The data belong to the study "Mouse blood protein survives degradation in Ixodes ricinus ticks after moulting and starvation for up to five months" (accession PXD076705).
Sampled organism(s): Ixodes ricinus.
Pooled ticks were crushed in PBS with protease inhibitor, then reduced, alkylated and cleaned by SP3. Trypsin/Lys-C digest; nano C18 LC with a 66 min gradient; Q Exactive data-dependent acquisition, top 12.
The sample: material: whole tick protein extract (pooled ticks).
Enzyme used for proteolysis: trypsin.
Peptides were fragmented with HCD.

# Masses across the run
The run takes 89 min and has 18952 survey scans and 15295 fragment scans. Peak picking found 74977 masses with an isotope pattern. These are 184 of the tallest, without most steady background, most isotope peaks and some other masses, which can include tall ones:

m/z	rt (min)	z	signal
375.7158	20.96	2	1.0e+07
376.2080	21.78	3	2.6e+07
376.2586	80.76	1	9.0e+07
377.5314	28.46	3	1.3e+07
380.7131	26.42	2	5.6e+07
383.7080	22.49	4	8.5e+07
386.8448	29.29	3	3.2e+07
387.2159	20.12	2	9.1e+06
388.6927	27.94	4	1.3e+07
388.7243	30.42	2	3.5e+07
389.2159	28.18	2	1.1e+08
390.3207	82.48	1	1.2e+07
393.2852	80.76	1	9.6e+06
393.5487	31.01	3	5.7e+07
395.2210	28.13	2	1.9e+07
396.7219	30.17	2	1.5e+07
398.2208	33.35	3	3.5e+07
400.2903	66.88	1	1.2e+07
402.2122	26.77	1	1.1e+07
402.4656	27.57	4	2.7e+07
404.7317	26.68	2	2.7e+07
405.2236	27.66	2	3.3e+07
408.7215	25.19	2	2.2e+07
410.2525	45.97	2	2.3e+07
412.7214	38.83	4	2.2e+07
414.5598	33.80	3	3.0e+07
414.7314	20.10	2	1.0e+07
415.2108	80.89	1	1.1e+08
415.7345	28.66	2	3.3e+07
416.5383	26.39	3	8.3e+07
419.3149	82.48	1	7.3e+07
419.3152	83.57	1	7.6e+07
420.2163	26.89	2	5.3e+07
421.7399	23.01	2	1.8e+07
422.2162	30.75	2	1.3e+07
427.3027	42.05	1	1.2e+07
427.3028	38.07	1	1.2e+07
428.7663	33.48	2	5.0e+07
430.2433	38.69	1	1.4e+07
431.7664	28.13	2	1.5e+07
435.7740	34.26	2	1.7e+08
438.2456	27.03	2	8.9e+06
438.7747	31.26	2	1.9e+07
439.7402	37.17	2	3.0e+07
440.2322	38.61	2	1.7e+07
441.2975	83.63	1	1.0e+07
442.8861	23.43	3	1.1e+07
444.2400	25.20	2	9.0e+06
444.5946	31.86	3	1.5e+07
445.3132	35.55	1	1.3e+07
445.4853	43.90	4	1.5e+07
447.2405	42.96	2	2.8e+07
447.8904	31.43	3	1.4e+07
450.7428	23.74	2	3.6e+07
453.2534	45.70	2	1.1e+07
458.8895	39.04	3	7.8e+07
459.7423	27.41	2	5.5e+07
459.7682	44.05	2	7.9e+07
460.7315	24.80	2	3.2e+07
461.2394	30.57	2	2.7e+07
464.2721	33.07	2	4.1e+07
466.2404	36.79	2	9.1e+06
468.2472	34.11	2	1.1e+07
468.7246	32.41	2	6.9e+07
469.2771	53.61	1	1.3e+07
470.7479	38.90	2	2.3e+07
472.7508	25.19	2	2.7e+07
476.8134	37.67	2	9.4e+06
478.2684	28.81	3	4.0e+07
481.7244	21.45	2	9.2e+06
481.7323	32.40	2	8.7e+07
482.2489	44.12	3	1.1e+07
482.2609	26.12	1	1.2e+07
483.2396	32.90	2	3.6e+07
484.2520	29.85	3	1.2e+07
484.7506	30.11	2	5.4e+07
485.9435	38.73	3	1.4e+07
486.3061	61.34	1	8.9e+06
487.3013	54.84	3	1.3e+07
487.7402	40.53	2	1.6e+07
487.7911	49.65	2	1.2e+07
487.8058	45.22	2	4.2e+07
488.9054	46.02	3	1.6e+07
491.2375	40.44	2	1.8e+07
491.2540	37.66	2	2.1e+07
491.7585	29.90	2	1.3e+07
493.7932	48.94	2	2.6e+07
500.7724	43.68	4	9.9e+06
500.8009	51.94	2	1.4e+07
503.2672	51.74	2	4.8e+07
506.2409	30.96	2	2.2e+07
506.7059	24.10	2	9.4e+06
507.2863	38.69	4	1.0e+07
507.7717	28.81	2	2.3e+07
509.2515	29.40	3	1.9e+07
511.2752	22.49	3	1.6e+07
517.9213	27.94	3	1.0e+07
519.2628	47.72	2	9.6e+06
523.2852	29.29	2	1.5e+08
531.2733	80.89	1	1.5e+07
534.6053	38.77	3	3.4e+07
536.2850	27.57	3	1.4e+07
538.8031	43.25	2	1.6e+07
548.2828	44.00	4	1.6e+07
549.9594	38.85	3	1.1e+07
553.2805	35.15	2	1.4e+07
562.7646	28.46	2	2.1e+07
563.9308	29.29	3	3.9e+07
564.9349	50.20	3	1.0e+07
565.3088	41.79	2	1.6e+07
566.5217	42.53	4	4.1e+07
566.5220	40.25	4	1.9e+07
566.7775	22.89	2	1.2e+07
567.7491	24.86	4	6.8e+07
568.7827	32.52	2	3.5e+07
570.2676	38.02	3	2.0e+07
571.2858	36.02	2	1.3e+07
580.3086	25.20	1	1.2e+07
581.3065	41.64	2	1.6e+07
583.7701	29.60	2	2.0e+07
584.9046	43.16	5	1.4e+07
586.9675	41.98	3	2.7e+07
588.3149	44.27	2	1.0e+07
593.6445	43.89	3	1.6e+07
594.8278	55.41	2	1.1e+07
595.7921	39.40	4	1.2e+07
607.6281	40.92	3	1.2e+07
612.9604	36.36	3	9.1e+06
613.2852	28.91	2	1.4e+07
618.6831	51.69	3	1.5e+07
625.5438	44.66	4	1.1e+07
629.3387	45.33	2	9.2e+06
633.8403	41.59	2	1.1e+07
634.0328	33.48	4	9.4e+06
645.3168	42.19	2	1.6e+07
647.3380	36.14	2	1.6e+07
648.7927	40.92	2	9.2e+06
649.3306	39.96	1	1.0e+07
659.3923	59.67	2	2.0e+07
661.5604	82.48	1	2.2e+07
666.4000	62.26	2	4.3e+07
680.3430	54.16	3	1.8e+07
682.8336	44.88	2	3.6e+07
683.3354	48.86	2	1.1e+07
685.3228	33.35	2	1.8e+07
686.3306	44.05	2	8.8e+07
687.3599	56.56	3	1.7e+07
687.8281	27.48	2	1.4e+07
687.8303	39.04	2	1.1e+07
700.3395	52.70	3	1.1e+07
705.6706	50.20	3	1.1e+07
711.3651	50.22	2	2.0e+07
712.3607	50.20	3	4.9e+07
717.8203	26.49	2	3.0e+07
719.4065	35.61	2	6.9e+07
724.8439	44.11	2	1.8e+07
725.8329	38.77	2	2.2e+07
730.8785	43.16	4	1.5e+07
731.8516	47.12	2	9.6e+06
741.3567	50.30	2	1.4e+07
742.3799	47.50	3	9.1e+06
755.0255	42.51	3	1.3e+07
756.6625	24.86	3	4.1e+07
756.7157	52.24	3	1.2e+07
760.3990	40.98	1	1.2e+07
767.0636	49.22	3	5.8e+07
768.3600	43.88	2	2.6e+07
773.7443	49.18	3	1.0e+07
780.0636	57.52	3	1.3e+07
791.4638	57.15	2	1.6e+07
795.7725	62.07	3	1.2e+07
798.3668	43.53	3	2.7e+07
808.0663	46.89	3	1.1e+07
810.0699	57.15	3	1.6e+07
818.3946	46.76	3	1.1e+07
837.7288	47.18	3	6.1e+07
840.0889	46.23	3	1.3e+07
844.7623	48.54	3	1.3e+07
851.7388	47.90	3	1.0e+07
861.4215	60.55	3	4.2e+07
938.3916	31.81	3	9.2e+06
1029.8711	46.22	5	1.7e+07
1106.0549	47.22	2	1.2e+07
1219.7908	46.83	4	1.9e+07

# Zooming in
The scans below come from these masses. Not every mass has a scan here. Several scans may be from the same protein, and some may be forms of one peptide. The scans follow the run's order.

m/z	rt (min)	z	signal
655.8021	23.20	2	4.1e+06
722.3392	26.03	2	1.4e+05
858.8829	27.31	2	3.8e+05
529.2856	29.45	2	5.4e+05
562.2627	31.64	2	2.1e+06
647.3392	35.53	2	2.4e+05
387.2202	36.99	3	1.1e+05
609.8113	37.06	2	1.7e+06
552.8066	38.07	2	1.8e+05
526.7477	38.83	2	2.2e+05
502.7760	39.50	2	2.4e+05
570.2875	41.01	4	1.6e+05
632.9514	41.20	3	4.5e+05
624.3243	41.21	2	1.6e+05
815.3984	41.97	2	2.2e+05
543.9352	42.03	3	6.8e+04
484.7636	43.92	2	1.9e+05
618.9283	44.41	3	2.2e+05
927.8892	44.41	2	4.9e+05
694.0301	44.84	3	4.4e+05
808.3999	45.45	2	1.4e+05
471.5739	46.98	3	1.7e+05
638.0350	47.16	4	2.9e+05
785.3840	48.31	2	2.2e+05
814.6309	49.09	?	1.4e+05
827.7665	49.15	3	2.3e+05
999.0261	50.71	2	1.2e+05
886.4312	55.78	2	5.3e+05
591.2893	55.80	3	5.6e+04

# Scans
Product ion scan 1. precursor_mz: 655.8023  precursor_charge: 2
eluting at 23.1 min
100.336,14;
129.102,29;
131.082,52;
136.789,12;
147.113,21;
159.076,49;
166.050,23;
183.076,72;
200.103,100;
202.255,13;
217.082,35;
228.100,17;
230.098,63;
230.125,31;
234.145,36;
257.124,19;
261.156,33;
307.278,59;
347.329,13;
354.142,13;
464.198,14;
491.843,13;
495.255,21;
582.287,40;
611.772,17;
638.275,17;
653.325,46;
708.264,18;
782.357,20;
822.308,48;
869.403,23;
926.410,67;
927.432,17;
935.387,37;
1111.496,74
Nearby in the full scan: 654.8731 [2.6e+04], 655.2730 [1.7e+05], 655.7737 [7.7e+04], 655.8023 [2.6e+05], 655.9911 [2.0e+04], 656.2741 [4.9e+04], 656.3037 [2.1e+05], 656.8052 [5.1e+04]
Fragment annotation:
  200.103 b_2
  1111.496 y_11
  183.076 b_2-17
  926.410 y_9
  131.082 AS-28 internal
  159.076 AS internal
  653.325 y_6
  582.287 y_5
  217.082 SE internal
  261.156 y_2
  129.102 y_1-18
  869.403 y_8
  495.255 y_4
  147.113 y_1
  782.357 y_7
  257.124 b_3
  611.772 y_12-17^2+
Candidate: AQGQGSEASSFNK (0.99)

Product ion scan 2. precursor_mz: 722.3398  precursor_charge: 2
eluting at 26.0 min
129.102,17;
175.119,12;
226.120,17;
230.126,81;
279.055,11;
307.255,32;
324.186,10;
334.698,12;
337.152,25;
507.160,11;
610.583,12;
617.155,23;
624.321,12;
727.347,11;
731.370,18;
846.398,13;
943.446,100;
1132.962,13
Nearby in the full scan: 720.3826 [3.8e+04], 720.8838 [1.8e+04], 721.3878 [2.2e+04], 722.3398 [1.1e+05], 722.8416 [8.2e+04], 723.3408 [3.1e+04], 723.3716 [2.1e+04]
Fragment annotation:
  943.446 y_8
  731.370 y_6
  846.398 y_7
  175.119 y_1
Candidate: [+42.0106]-SENKPDAQVEER (0.85); else none of these (0.15)

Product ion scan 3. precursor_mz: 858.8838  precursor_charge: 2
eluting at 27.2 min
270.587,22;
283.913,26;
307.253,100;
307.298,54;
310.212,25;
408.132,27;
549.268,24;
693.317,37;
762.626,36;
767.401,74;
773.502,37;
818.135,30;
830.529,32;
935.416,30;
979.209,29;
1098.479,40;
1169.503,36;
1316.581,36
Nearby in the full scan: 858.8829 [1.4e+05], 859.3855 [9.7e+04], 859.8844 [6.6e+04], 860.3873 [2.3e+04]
Fragment annotation:
  1098.479 y_10
  693.317 y_7
  1316.581 y_12
  1169.503 y_11
  935.416 y_9
  549.268 y_5
Candidate: AGQGSFAYNQGSSSNNK (0.90)

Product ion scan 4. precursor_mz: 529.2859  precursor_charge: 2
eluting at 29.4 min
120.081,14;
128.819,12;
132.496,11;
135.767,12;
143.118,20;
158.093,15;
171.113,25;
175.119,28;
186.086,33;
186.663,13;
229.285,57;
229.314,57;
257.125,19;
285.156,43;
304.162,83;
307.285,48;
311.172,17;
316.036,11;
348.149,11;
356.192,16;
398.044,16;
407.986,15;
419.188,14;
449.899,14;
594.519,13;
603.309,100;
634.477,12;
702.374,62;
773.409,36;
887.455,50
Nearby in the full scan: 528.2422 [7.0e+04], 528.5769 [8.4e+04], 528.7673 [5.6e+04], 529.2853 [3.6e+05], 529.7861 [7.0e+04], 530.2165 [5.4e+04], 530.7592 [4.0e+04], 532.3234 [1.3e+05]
Fragment annotation:
  603.309 y_5
  304.162 y_2
  702.374 y_6
  887.455 y_8
  285.156 b_3
  773.409 y_7
  186.086 AN internal
  175.119 y_1
  171.113 b_2
  143.118 a_2
  257.125 ANA internal
  356.192 b_4
  158.093 y_1-17
  419.188 y_3
Candidate: VANAVAIDER (0.99)

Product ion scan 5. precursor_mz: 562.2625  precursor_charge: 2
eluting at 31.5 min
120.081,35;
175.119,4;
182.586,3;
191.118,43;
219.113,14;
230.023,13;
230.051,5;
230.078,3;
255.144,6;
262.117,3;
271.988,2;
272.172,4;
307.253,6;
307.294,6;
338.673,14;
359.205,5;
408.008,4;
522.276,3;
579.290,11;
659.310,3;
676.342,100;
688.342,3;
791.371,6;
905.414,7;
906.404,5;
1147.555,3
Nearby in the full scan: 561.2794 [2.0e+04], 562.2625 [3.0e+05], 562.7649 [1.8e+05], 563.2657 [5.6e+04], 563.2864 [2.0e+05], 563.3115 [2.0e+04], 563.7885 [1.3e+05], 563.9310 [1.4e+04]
Fragment annotation:
  676.342 y_6
  191.118 a_2
  120.081 Imm-F
  338.673 y_6^2+
  219.113 b_2
  579.290 y_5
  905.414 y_8
  255.144 y_2-17
  791.371 y_7
  359.205 y_3
  272.172 y_2
  175.119 y_1
  230.078 ND internal
  262.117 FN internal
  659.310 y_6-17
Candidate: AFNDPGYSPR (0.99)

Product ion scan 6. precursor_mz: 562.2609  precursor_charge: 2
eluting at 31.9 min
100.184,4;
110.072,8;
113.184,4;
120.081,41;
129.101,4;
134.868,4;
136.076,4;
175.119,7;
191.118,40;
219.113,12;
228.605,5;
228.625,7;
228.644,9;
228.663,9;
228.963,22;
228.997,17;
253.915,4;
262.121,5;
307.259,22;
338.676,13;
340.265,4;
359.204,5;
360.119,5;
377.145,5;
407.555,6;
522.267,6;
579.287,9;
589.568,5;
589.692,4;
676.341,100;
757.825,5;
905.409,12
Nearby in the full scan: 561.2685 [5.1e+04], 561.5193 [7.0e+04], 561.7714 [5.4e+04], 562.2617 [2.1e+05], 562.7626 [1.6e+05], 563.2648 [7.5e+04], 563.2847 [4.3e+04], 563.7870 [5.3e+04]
Same precursor as scan 5 and at about the same time. Recurring here: that scan's b_2, y_1, y_3, y_5, y_6, y_6^2+ and y_8.
Fragment annotation:
  676.341 y_6
  120.081 Imm-F
  191.118 a_2
  338.676 y_6^2+
  219.113 b_2
  905.409 y_8
  579.287 y_5
  175.119 y_1
  522.267 y_4
  377.145 FND internal
  359.204 y_3
  262.121 FN internal
  136.076 Imm-Y
Candidate: AFNDPGYSPR (0.99)

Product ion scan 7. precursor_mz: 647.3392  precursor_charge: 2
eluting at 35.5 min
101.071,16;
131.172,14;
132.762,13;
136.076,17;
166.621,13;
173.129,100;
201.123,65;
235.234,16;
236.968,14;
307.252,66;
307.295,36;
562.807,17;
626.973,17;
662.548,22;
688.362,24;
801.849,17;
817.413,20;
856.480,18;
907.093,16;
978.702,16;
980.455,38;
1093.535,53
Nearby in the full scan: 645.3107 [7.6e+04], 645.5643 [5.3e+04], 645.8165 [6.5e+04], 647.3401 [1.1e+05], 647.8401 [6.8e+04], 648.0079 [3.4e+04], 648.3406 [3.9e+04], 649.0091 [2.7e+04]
Fragment annotation:
  173.129 a_2
  201.123 b_2
  1093.535 y_9
  980.455 y_8
  688.362 y_6
  817.413 y_7
  136.076 Imm-Y
  101.071 Imm-Q
Candidate: TVIYENLQGEK (0.90)

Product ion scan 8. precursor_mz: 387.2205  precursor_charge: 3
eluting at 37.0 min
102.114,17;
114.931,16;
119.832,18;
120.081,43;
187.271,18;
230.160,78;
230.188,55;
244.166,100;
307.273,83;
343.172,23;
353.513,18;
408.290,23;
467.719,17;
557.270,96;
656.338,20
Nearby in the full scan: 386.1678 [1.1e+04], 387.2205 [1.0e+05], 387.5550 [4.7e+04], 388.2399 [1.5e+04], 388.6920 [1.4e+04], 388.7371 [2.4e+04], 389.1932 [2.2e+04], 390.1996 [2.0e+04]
Fragment annotation:
  244.166 y_2
  557.270 b_5
  120.081 Imm-F
  343.172 b_3
  656.338 b_6
Candidate: GREVDVFLPK (0.90)

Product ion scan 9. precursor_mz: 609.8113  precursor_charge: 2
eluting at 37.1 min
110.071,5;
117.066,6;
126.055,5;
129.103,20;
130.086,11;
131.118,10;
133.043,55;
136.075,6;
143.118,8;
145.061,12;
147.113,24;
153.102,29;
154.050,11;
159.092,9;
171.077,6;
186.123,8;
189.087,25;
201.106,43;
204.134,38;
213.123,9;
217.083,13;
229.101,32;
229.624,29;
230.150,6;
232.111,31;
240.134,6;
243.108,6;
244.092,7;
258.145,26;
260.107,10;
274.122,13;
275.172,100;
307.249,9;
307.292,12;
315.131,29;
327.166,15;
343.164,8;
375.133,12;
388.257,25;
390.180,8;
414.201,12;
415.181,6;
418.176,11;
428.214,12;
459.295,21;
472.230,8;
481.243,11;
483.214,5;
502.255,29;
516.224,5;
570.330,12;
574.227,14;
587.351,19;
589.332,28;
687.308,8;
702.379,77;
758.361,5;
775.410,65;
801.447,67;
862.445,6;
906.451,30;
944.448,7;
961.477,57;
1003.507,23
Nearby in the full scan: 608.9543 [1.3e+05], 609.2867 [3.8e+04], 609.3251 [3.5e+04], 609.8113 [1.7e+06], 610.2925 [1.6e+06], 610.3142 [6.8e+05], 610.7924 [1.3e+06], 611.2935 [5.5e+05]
Fragment annotation:
  275.172 y_3
  702.379 y_7
  801.447 y_8
  961.477 y_9
  133.043 Imm-C(cam)
  204.134 y_2
  232.111 C[+57.0215]V-28 internal
  315.131 DQA internal
  258.145 b_3
  388.257 y_4
  147.113 y_1
  459.295 y_5
  129.103 y_1-18
  587.351 y_6
  274.122 LC[+57.0215] internal
  414.201 VDQA internal
  375.133 C[+57.0215]VD internal
  428.214 DQAI internal
  570.330 y_6-17
  145.061 b_2
  130.086 y_1-17
  481.243 y_9^2+
  418.176 b_4
  260.107 C[+57.0215]V internal
  390.180 a_4
  186.123 y_2-18
  343.164 VDQ internal
  244.092 DQ internal
  944.448 b_9
  230.150 a_3
  240.134 b_3-18
  117.066 a_2
Candidate: SGLC[+57.0215]VDQAIAGK (0.99)

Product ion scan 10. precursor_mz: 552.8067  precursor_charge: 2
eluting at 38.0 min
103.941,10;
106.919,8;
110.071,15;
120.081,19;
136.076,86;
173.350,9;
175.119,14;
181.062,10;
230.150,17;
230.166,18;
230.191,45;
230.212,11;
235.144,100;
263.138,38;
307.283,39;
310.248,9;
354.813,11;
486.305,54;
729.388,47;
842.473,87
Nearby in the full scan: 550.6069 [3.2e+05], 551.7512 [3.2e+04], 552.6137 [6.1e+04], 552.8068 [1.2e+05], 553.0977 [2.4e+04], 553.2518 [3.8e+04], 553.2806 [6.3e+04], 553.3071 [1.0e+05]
Fragment annotation:
  235.144 a_2
  842.473 y_7
  136.076 Imm-Y
  486.305 y_4
  729.388 y_6
  263.138 b_2
  175.119 y_1
Candidate: YVLNEPLTR (0.99)

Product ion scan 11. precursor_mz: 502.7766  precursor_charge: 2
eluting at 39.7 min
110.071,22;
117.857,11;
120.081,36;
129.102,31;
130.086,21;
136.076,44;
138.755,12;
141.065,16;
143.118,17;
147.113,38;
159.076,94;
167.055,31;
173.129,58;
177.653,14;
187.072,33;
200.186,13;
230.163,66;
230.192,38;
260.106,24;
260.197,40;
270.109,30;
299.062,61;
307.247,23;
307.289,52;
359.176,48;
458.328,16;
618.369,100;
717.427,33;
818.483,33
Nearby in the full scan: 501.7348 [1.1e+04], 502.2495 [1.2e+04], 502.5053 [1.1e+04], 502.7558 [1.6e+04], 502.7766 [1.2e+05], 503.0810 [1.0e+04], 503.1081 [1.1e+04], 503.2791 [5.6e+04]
Fragment annotation:
  618.369 y_5
  159.076 a_2
  359.176 VC[+57.0215]V internal
  260.197 y_2
  147.113 y_1
  187.072 b_2
  818.483 y_7
  717.427 y_6
  129.102 y_1-18
  270.109 b_3-18
  260.106 VC[+57.0215] internal
  130.086 y_1-17
  458.328 y_4
Candidate: DATVC[+57.0215]VVLK (0.99)

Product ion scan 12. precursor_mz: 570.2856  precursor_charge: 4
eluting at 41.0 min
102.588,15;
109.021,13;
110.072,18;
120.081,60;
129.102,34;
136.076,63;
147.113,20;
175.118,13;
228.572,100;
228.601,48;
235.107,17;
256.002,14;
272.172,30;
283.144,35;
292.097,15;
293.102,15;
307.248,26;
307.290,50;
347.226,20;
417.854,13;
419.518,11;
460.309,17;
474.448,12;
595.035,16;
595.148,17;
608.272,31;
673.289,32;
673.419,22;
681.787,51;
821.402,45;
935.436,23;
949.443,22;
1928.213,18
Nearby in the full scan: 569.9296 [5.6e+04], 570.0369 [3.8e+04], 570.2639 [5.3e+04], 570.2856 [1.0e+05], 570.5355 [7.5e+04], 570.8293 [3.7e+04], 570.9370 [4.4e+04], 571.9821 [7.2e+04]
Fragment annotation:
  136.076 Imm-Y
  681.787 b_11^2+
  129.102 y_1-18
  673.289 b_6
  608.272 b_10^2+
  949.443 b_8
  673.419 y_7
  147.113 y_1
  347.226 y_3
  110.072 Imm-H
  460.309 y_4
Candidate: TREGNDLYHEM[+15.9949]IEGGVISLK at M+1 (0.90)

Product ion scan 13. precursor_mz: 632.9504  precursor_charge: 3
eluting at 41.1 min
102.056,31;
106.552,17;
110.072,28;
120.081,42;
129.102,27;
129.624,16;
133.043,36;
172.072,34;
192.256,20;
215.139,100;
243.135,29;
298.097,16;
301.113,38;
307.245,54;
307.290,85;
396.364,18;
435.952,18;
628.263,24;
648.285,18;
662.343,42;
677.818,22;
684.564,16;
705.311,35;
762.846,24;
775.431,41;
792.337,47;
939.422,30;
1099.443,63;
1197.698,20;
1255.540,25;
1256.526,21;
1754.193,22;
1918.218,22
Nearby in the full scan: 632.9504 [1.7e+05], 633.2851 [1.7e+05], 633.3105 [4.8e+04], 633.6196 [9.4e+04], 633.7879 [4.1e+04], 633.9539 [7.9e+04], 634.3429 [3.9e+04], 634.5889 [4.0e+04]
Fragment annotation:
  215.139 a_2
  1099.443 y_9
  792.337 y_7
  120.081 Imm-F
  301.113 ENG internal
  133.043 Imm-C(cam)
  705.311 y_6
  172.072 NG internal
  102.056 Imm-E
  939.422 y_8
  243.135 b_2
  110.072 Imm-H
  129.102 y_1-18
  1255.540 y_11
  628.263 y_11^2+
  677.818 y_12^2+
  648.285 y_5
  298.097 C[+57.0215]H internal
Candidate: LENGEVGVC[+57.0215]FSGFC[+57.0215]HGK (0.99)

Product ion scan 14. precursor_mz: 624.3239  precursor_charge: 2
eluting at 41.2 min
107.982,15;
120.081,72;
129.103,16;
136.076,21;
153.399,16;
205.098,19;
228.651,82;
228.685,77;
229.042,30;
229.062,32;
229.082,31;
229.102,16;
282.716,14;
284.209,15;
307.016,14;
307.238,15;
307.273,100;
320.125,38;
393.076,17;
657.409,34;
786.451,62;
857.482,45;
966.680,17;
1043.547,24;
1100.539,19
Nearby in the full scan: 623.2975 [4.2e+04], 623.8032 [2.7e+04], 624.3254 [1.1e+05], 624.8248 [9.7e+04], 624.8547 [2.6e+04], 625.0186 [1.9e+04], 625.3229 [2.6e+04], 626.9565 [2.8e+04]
Fragment annotation:
  120.081 Imm-F
  786.451 y_7
  857.482 y_8
  320.125 b_3
  657.409 y_6
  1043.547 y_10
  205.098 b_2
Candidate: FGDAAEQLAAVR (0.90)

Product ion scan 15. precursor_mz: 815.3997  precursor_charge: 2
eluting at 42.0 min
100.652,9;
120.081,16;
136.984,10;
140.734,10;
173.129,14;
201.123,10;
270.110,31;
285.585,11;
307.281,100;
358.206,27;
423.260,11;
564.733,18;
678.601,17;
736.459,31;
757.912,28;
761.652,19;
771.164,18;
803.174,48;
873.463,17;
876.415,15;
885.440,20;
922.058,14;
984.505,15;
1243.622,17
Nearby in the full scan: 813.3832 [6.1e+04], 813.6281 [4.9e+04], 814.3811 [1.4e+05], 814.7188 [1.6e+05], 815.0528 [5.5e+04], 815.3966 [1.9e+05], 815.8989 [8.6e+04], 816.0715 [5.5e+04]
Fragment annotation:
  270.110 b_3-18
  358.206 y_3
  885.440 y_8
  1243.622 y_11
  984.505 y_9
Candidate: DATVC[+57.0215]VVLQNGDPNK (0.90)

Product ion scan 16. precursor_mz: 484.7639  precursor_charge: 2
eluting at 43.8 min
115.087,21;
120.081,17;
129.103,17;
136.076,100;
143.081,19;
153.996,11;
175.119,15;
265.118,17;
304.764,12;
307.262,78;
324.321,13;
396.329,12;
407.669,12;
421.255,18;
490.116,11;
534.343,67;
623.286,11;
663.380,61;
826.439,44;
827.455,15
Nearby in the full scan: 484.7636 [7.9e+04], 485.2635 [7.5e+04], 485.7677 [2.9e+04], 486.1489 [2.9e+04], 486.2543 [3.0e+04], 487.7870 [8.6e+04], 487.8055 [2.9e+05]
Fragment annotation:
  136.076 Imm-Y
  534.343 y_4
  663.380 y_5
  826.439 y_6
  115.087 a_2
  143.081 b_2
  421.255 y_3
  120.081 Imm-F
  175.119 y_1
Candidate: AAYELVFR (0.99)

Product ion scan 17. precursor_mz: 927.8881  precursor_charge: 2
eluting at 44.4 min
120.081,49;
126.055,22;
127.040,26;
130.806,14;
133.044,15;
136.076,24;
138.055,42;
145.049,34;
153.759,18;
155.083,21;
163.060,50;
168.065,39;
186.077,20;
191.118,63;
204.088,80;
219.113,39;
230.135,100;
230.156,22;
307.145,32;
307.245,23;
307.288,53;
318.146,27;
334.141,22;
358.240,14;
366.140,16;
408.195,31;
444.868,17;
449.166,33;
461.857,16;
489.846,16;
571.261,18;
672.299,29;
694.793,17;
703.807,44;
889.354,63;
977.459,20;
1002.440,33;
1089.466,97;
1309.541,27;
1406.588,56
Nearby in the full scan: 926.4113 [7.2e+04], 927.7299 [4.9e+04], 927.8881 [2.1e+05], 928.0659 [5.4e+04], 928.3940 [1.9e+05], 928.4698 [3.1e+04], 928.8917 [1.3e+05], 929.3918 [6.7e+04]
Fragment annotation:
  1089.466 y_9
  889.354 y_7
  191.118 a_2
  1406.588 y_12
  120.081 Imm-F
  703.807 y_12^2+
  219.113 b_2
  1002.440 y_8
  449.166 b_4
  307.145 y_2
  408.195 y_3
  672.299 y_5
  1309.541 y_11
  318.146 PGY internal
  136.076 Imm-Y
  334.141 b_3
  155.083 PG internal
  571.261 y_4
  694.793 y_12-18^2+
  133.044 Imm-C(cam)
Candidate: AFDDPGYSLGC[+57.0215]TYTC[+57.0215]K (0.99)

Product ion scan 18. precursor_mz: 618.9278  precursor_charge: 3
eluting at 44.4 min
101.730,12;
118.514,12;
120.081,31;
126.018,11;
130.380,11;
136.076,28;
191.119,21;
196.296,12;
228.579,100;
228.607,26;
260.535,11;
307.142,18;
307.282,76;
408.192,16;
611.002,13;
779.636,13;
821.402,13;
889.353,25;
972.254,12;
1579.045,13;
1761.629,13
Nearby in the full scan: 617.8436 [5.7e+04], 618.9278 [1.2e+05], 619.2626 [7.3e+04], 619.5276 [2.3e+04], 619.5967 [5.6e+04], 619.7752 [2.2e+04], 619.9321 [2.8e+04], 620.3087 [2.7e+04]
The same neutral mass as scan 17, in a different charge state and at about the same time. The peaks in common include that scan's y_2, y_3 and y_7.
Fragment annotation:
  120.081 Imm-F
  136.076 Imm-Y
  889.353 y_7
  191.119 a_2
  307.142 y_2
  408.192 y_3
Candidate: AFDDPGYSLGC[+57.0215]TYTC[+57.0215]K (0.60); else none of these (0.40)

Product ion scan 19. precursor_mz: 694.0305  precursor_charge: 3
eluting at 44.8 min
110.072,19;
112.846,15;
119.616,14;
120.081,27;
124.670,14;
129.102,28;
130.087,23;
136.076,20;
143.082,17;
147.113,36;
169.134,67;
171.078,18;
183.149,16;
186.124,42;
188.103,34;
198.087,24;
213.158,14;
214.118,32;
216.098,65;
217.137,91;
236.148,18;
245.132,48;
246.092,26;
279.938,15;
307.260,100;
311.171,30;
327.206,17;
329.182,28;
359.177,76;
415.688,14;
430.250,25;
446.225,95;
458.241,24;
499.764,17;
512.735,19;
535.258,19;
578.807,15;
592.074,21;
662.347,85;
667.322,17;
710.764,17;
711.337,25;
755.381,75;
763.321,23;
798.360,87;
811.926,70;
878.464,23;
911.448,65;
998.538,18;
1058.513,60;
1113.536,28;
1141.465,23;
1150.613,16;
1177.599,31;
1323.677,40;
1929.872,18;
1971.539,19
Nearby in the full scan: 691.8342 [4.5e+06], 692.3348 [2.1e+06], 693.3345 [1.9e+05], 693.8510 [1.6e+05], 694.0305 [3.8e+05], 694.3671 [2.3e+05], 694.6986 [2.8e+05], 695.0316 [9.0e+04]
Fragment annotation:
  446.225 y_4
  217.137 a_2
  662.347 y_12^2+
  359.177 b_3
  755.381 y_14^2+
  811.926 y_15^2+
  245.132 b_2
  1323.677 y_12
  147.113 y_1
  129.102 y_1-18
  1113.536 y_10
  430.250 a_4
  458.241 b_4
  130.087 y_1-17
  998.538 y_9
  327.206 NVI internal
  499.764 y_9^2+
Candidate: IMNVIGEPIDERGPIPSDK (0.99)

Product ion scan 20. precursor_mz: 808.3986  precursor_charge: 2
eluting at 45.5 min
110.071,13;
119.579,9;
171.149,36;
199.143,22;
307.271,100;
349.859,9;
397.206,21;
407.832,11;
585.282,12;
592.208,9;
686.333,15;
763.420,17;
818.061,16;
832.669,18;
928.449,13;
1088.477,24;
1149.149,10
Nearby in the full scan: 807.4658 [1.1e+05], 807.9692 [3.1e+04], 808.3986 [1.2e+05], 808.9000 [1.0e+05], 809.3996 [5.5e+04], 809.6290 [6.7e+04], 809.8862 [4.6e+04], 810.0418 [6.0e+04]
Fragment annotation:
  171.149 a_2
  1088.477 y_9
  199.143 b_2
  397.206 y_3
  686.333 y_6
  928.449 y_8
  585.282 y_5
Candidate: VVESIC[+57.0215]ELTSTYSK (0.90)

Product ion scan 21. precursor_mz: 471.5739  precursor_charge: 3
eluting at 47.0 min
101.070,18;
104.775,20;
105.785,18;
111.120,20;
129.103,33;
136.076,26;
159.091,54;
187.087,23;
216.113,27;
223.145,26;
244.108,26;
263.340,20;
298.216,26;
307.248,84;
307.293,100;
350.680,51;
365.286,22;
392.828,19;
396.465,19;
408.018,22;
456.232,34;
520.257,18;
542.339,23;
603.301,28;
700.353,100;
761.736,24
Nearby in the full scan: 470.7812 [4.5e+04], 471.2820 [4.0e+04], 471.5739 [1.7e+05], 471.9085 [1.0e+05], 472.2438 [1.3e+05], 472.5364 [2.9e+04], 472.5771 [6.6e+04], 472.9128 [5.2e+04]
Fragment annotation:
  700.353 y_6
  159.091 Imm-W
  350.680 y_6^2+
  456.232 y_4
  603.301 y_5
  520.257 y_9-17^2+
  101.070 Imm-Q
Candidate: IGWQIDPFGHSR (0.90)

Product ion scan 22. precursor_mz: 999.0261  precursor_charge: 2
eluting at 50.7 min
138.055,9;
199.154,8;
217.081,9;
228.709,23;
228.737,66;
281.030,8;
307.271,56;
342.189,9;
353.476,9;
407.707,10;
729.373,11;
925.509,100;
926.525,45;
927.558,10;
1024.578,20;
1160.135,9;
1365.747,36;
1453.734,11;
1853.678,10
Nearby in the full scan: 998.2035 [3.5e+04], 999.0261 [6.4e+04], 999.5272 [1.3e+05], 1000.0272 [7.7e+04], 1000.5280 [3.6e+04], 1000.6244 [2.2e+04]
Fragment annotation:
  925.509 y_9
  1365.747 y_13
  1024.578 y_10
Candidate: VTDTQSPIMVPVGPETLGR (0.60); else none of these (0.40)

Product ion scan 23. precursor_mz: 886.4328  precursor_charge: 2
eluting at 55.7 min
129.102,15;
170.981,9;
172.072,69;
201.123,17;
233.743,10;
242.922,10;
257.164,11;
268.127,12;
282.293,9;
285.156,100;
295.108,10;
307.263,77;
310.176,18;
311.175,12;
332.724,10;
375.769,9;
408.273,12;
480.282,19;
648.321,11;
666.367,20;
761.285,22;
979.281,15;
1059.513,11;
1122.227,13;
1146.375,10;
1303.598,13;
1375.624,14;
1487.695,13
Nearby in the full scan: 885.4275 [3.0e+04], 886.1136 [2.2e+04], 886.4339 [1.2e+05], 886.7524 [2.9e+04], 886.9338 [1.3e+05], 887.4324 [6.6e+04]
Fragment annotation:
  285.156 b_3
  172.072 b_2
  666.367 y_5
  480.282 y_4
  310.176 y_2
  129.102 y_1-18
  1487.695 y_12
  268.127 b_3-17
  1059.513 y_8
Candidate: NGLLADETEYWGIYK (0.99)

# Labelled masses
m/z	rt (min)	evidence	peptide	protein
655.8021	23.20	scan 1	AQGQGSEASSFNK	Putative glycine rich protein (A0A0K8RPW2)
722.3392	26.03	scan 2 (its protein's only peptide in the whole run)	[+42.0106]-SENKPDAQVEER	Putative actin cytoskeleton-regulatory complex protein pan1 (V5IFF9) (rests on one peptide)
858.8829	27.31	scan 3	AGQGSFAYNQGSSSNNK	Putative glycine rich protein (A0A0K8RPW2)
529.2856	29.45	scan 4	VANAVAIDER	Putative serine proteinase inhibitor (A0A6B0VB93)
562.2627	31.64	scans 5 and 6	AFNDPGYSPR	Putative basic tail protein (A0A0K8R8L5)
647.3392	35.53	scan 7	TVIYENLQGEK	Putative salivary cystatin (A0A6B0USA3)
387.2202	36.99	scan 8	GREVDVFLPK	Putative serine proteinase inhibitor (A0A6B0VB93)
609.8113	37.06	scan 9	SGLC[+57.0215]VDQAIAGK	Basic tail protein (A0A147BHZ5)
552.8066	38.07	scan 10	YVLNEPLTR	Putative serine proteinase inhibitor (A0A6B0VB93)
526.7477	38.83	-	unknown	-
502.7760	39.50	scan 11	DATVC[+57.0215]VVLK	Basic tail protein (A0A147BHZ5)
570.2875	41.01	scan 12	TREGNDLYHEM[+15.9949]IEGGVISLK at M+1	ATP synthase subunit beta (A0A131XZ18)
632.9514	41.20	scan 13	LENGEVGVC[+57.0215]FSGFC[+57.0215]HGK	Putative basic tail protein (A0A0K8R8L5)
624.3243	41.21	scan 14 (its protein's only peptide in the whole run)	FGDAAEQLAAVR	Tetratricopeptide repeat protein 38 (A0A6B0VC99) (rests on one peptide)
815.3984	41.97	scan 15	DATVC[+57.0215]VVLQNGDPNK	Putative basic tail protein (A0A0K8R8L5)
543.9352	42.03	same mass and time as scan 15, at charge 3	DATVC[+57.0215]VVLQNGDPNK	Putative basic tail protein (A0A0K8R8L5)
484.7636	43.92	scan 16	AAYELVFR	Alpha-mannosidase (A0A0K8RQE7)
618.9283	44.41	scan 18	AFDDPGYSLGC[+57.0215]TYTC[+57.0215]K (uncertain)	Basic tail protein (A0A147BHZ5), if the peptide is right
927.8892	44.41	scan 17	AFDDPGYSLGC[+57.0215]TYTC[+57.0215]K	Basic tail protein (A0A147BHZ5)
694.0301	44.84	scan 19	IMNVIGEPIDERGPIPSDK	ATP synthase subunit beta (A0A131XZ18)
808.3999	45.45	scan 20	VVESIC[+57.0215]ELTSTYSK	Putative salivary cystatin (A0A6B0USA3)
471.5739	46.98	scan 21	IGWQIDPFGHSR	Alpha-mannosidase (A0A0K8RQE7)
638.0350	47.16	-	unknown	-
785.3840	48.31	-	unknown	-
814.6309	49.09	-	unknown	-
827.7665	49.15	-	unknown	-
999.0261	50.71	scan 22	VTDTQSPIMVPVGPETLGR (uncertain)	ATP synthase subunit beta (A0A131XZ18), if the peptide is right
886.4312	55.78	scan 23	NGLLADETEYWGIYK	Putative basic tail protein (A0A0K8R8L5)
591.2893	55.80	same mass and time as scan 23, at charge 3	NGLLADETEYWGIYK	Putative basic tail protein (A0A0K8R8L5)

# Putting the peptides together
- Scans 1 and 3: 2 peptides of Putative glycine rich protein (A0A0K8RPW2). These scans cover residues 181-197 and 221-233 of its 251 residues.
- Scans 4, 8 and 10: 3 peptides of Putative serine proteinase inhibitor (A0A6B0VB93). These scans cover residues 54-63, 225-234 and 241-249 of its 339 residues.
- Scans 5, 6, 13, 15 and 23: 4 peptides of Putative basic tail protein (A0A0K8R8L5). These scans cover residues 34-43, 50-79 and 157-173 of its 187 residues.
- Scans 7 and 20: 2 peptides of Putative salivary cystatin (A0A6B0USA3). These scans cover residues 84-97 and 113-123 of its 133 residues.
- Scans 9, 11 and 17: 3 peptides of Basic tail protein (A0A147BHZ5). These scans cover residues 34-49, 65-73 and 166-177 of its 182 residues. Scan 18 may belong here too.
- Scans 12 and 19: 2 peptides of ATP synthase subunit beta (A0A131XZ18). These scans cover residues 155-173 and 251-270 of its 539 residues. Scan 22 may belong here too.
- Scans 16 and 21: 2 peptides of Alpha-mannosidase (A0A0K8RQE7). These scans cover residues 140-151 and 515-522 of its 974 residues.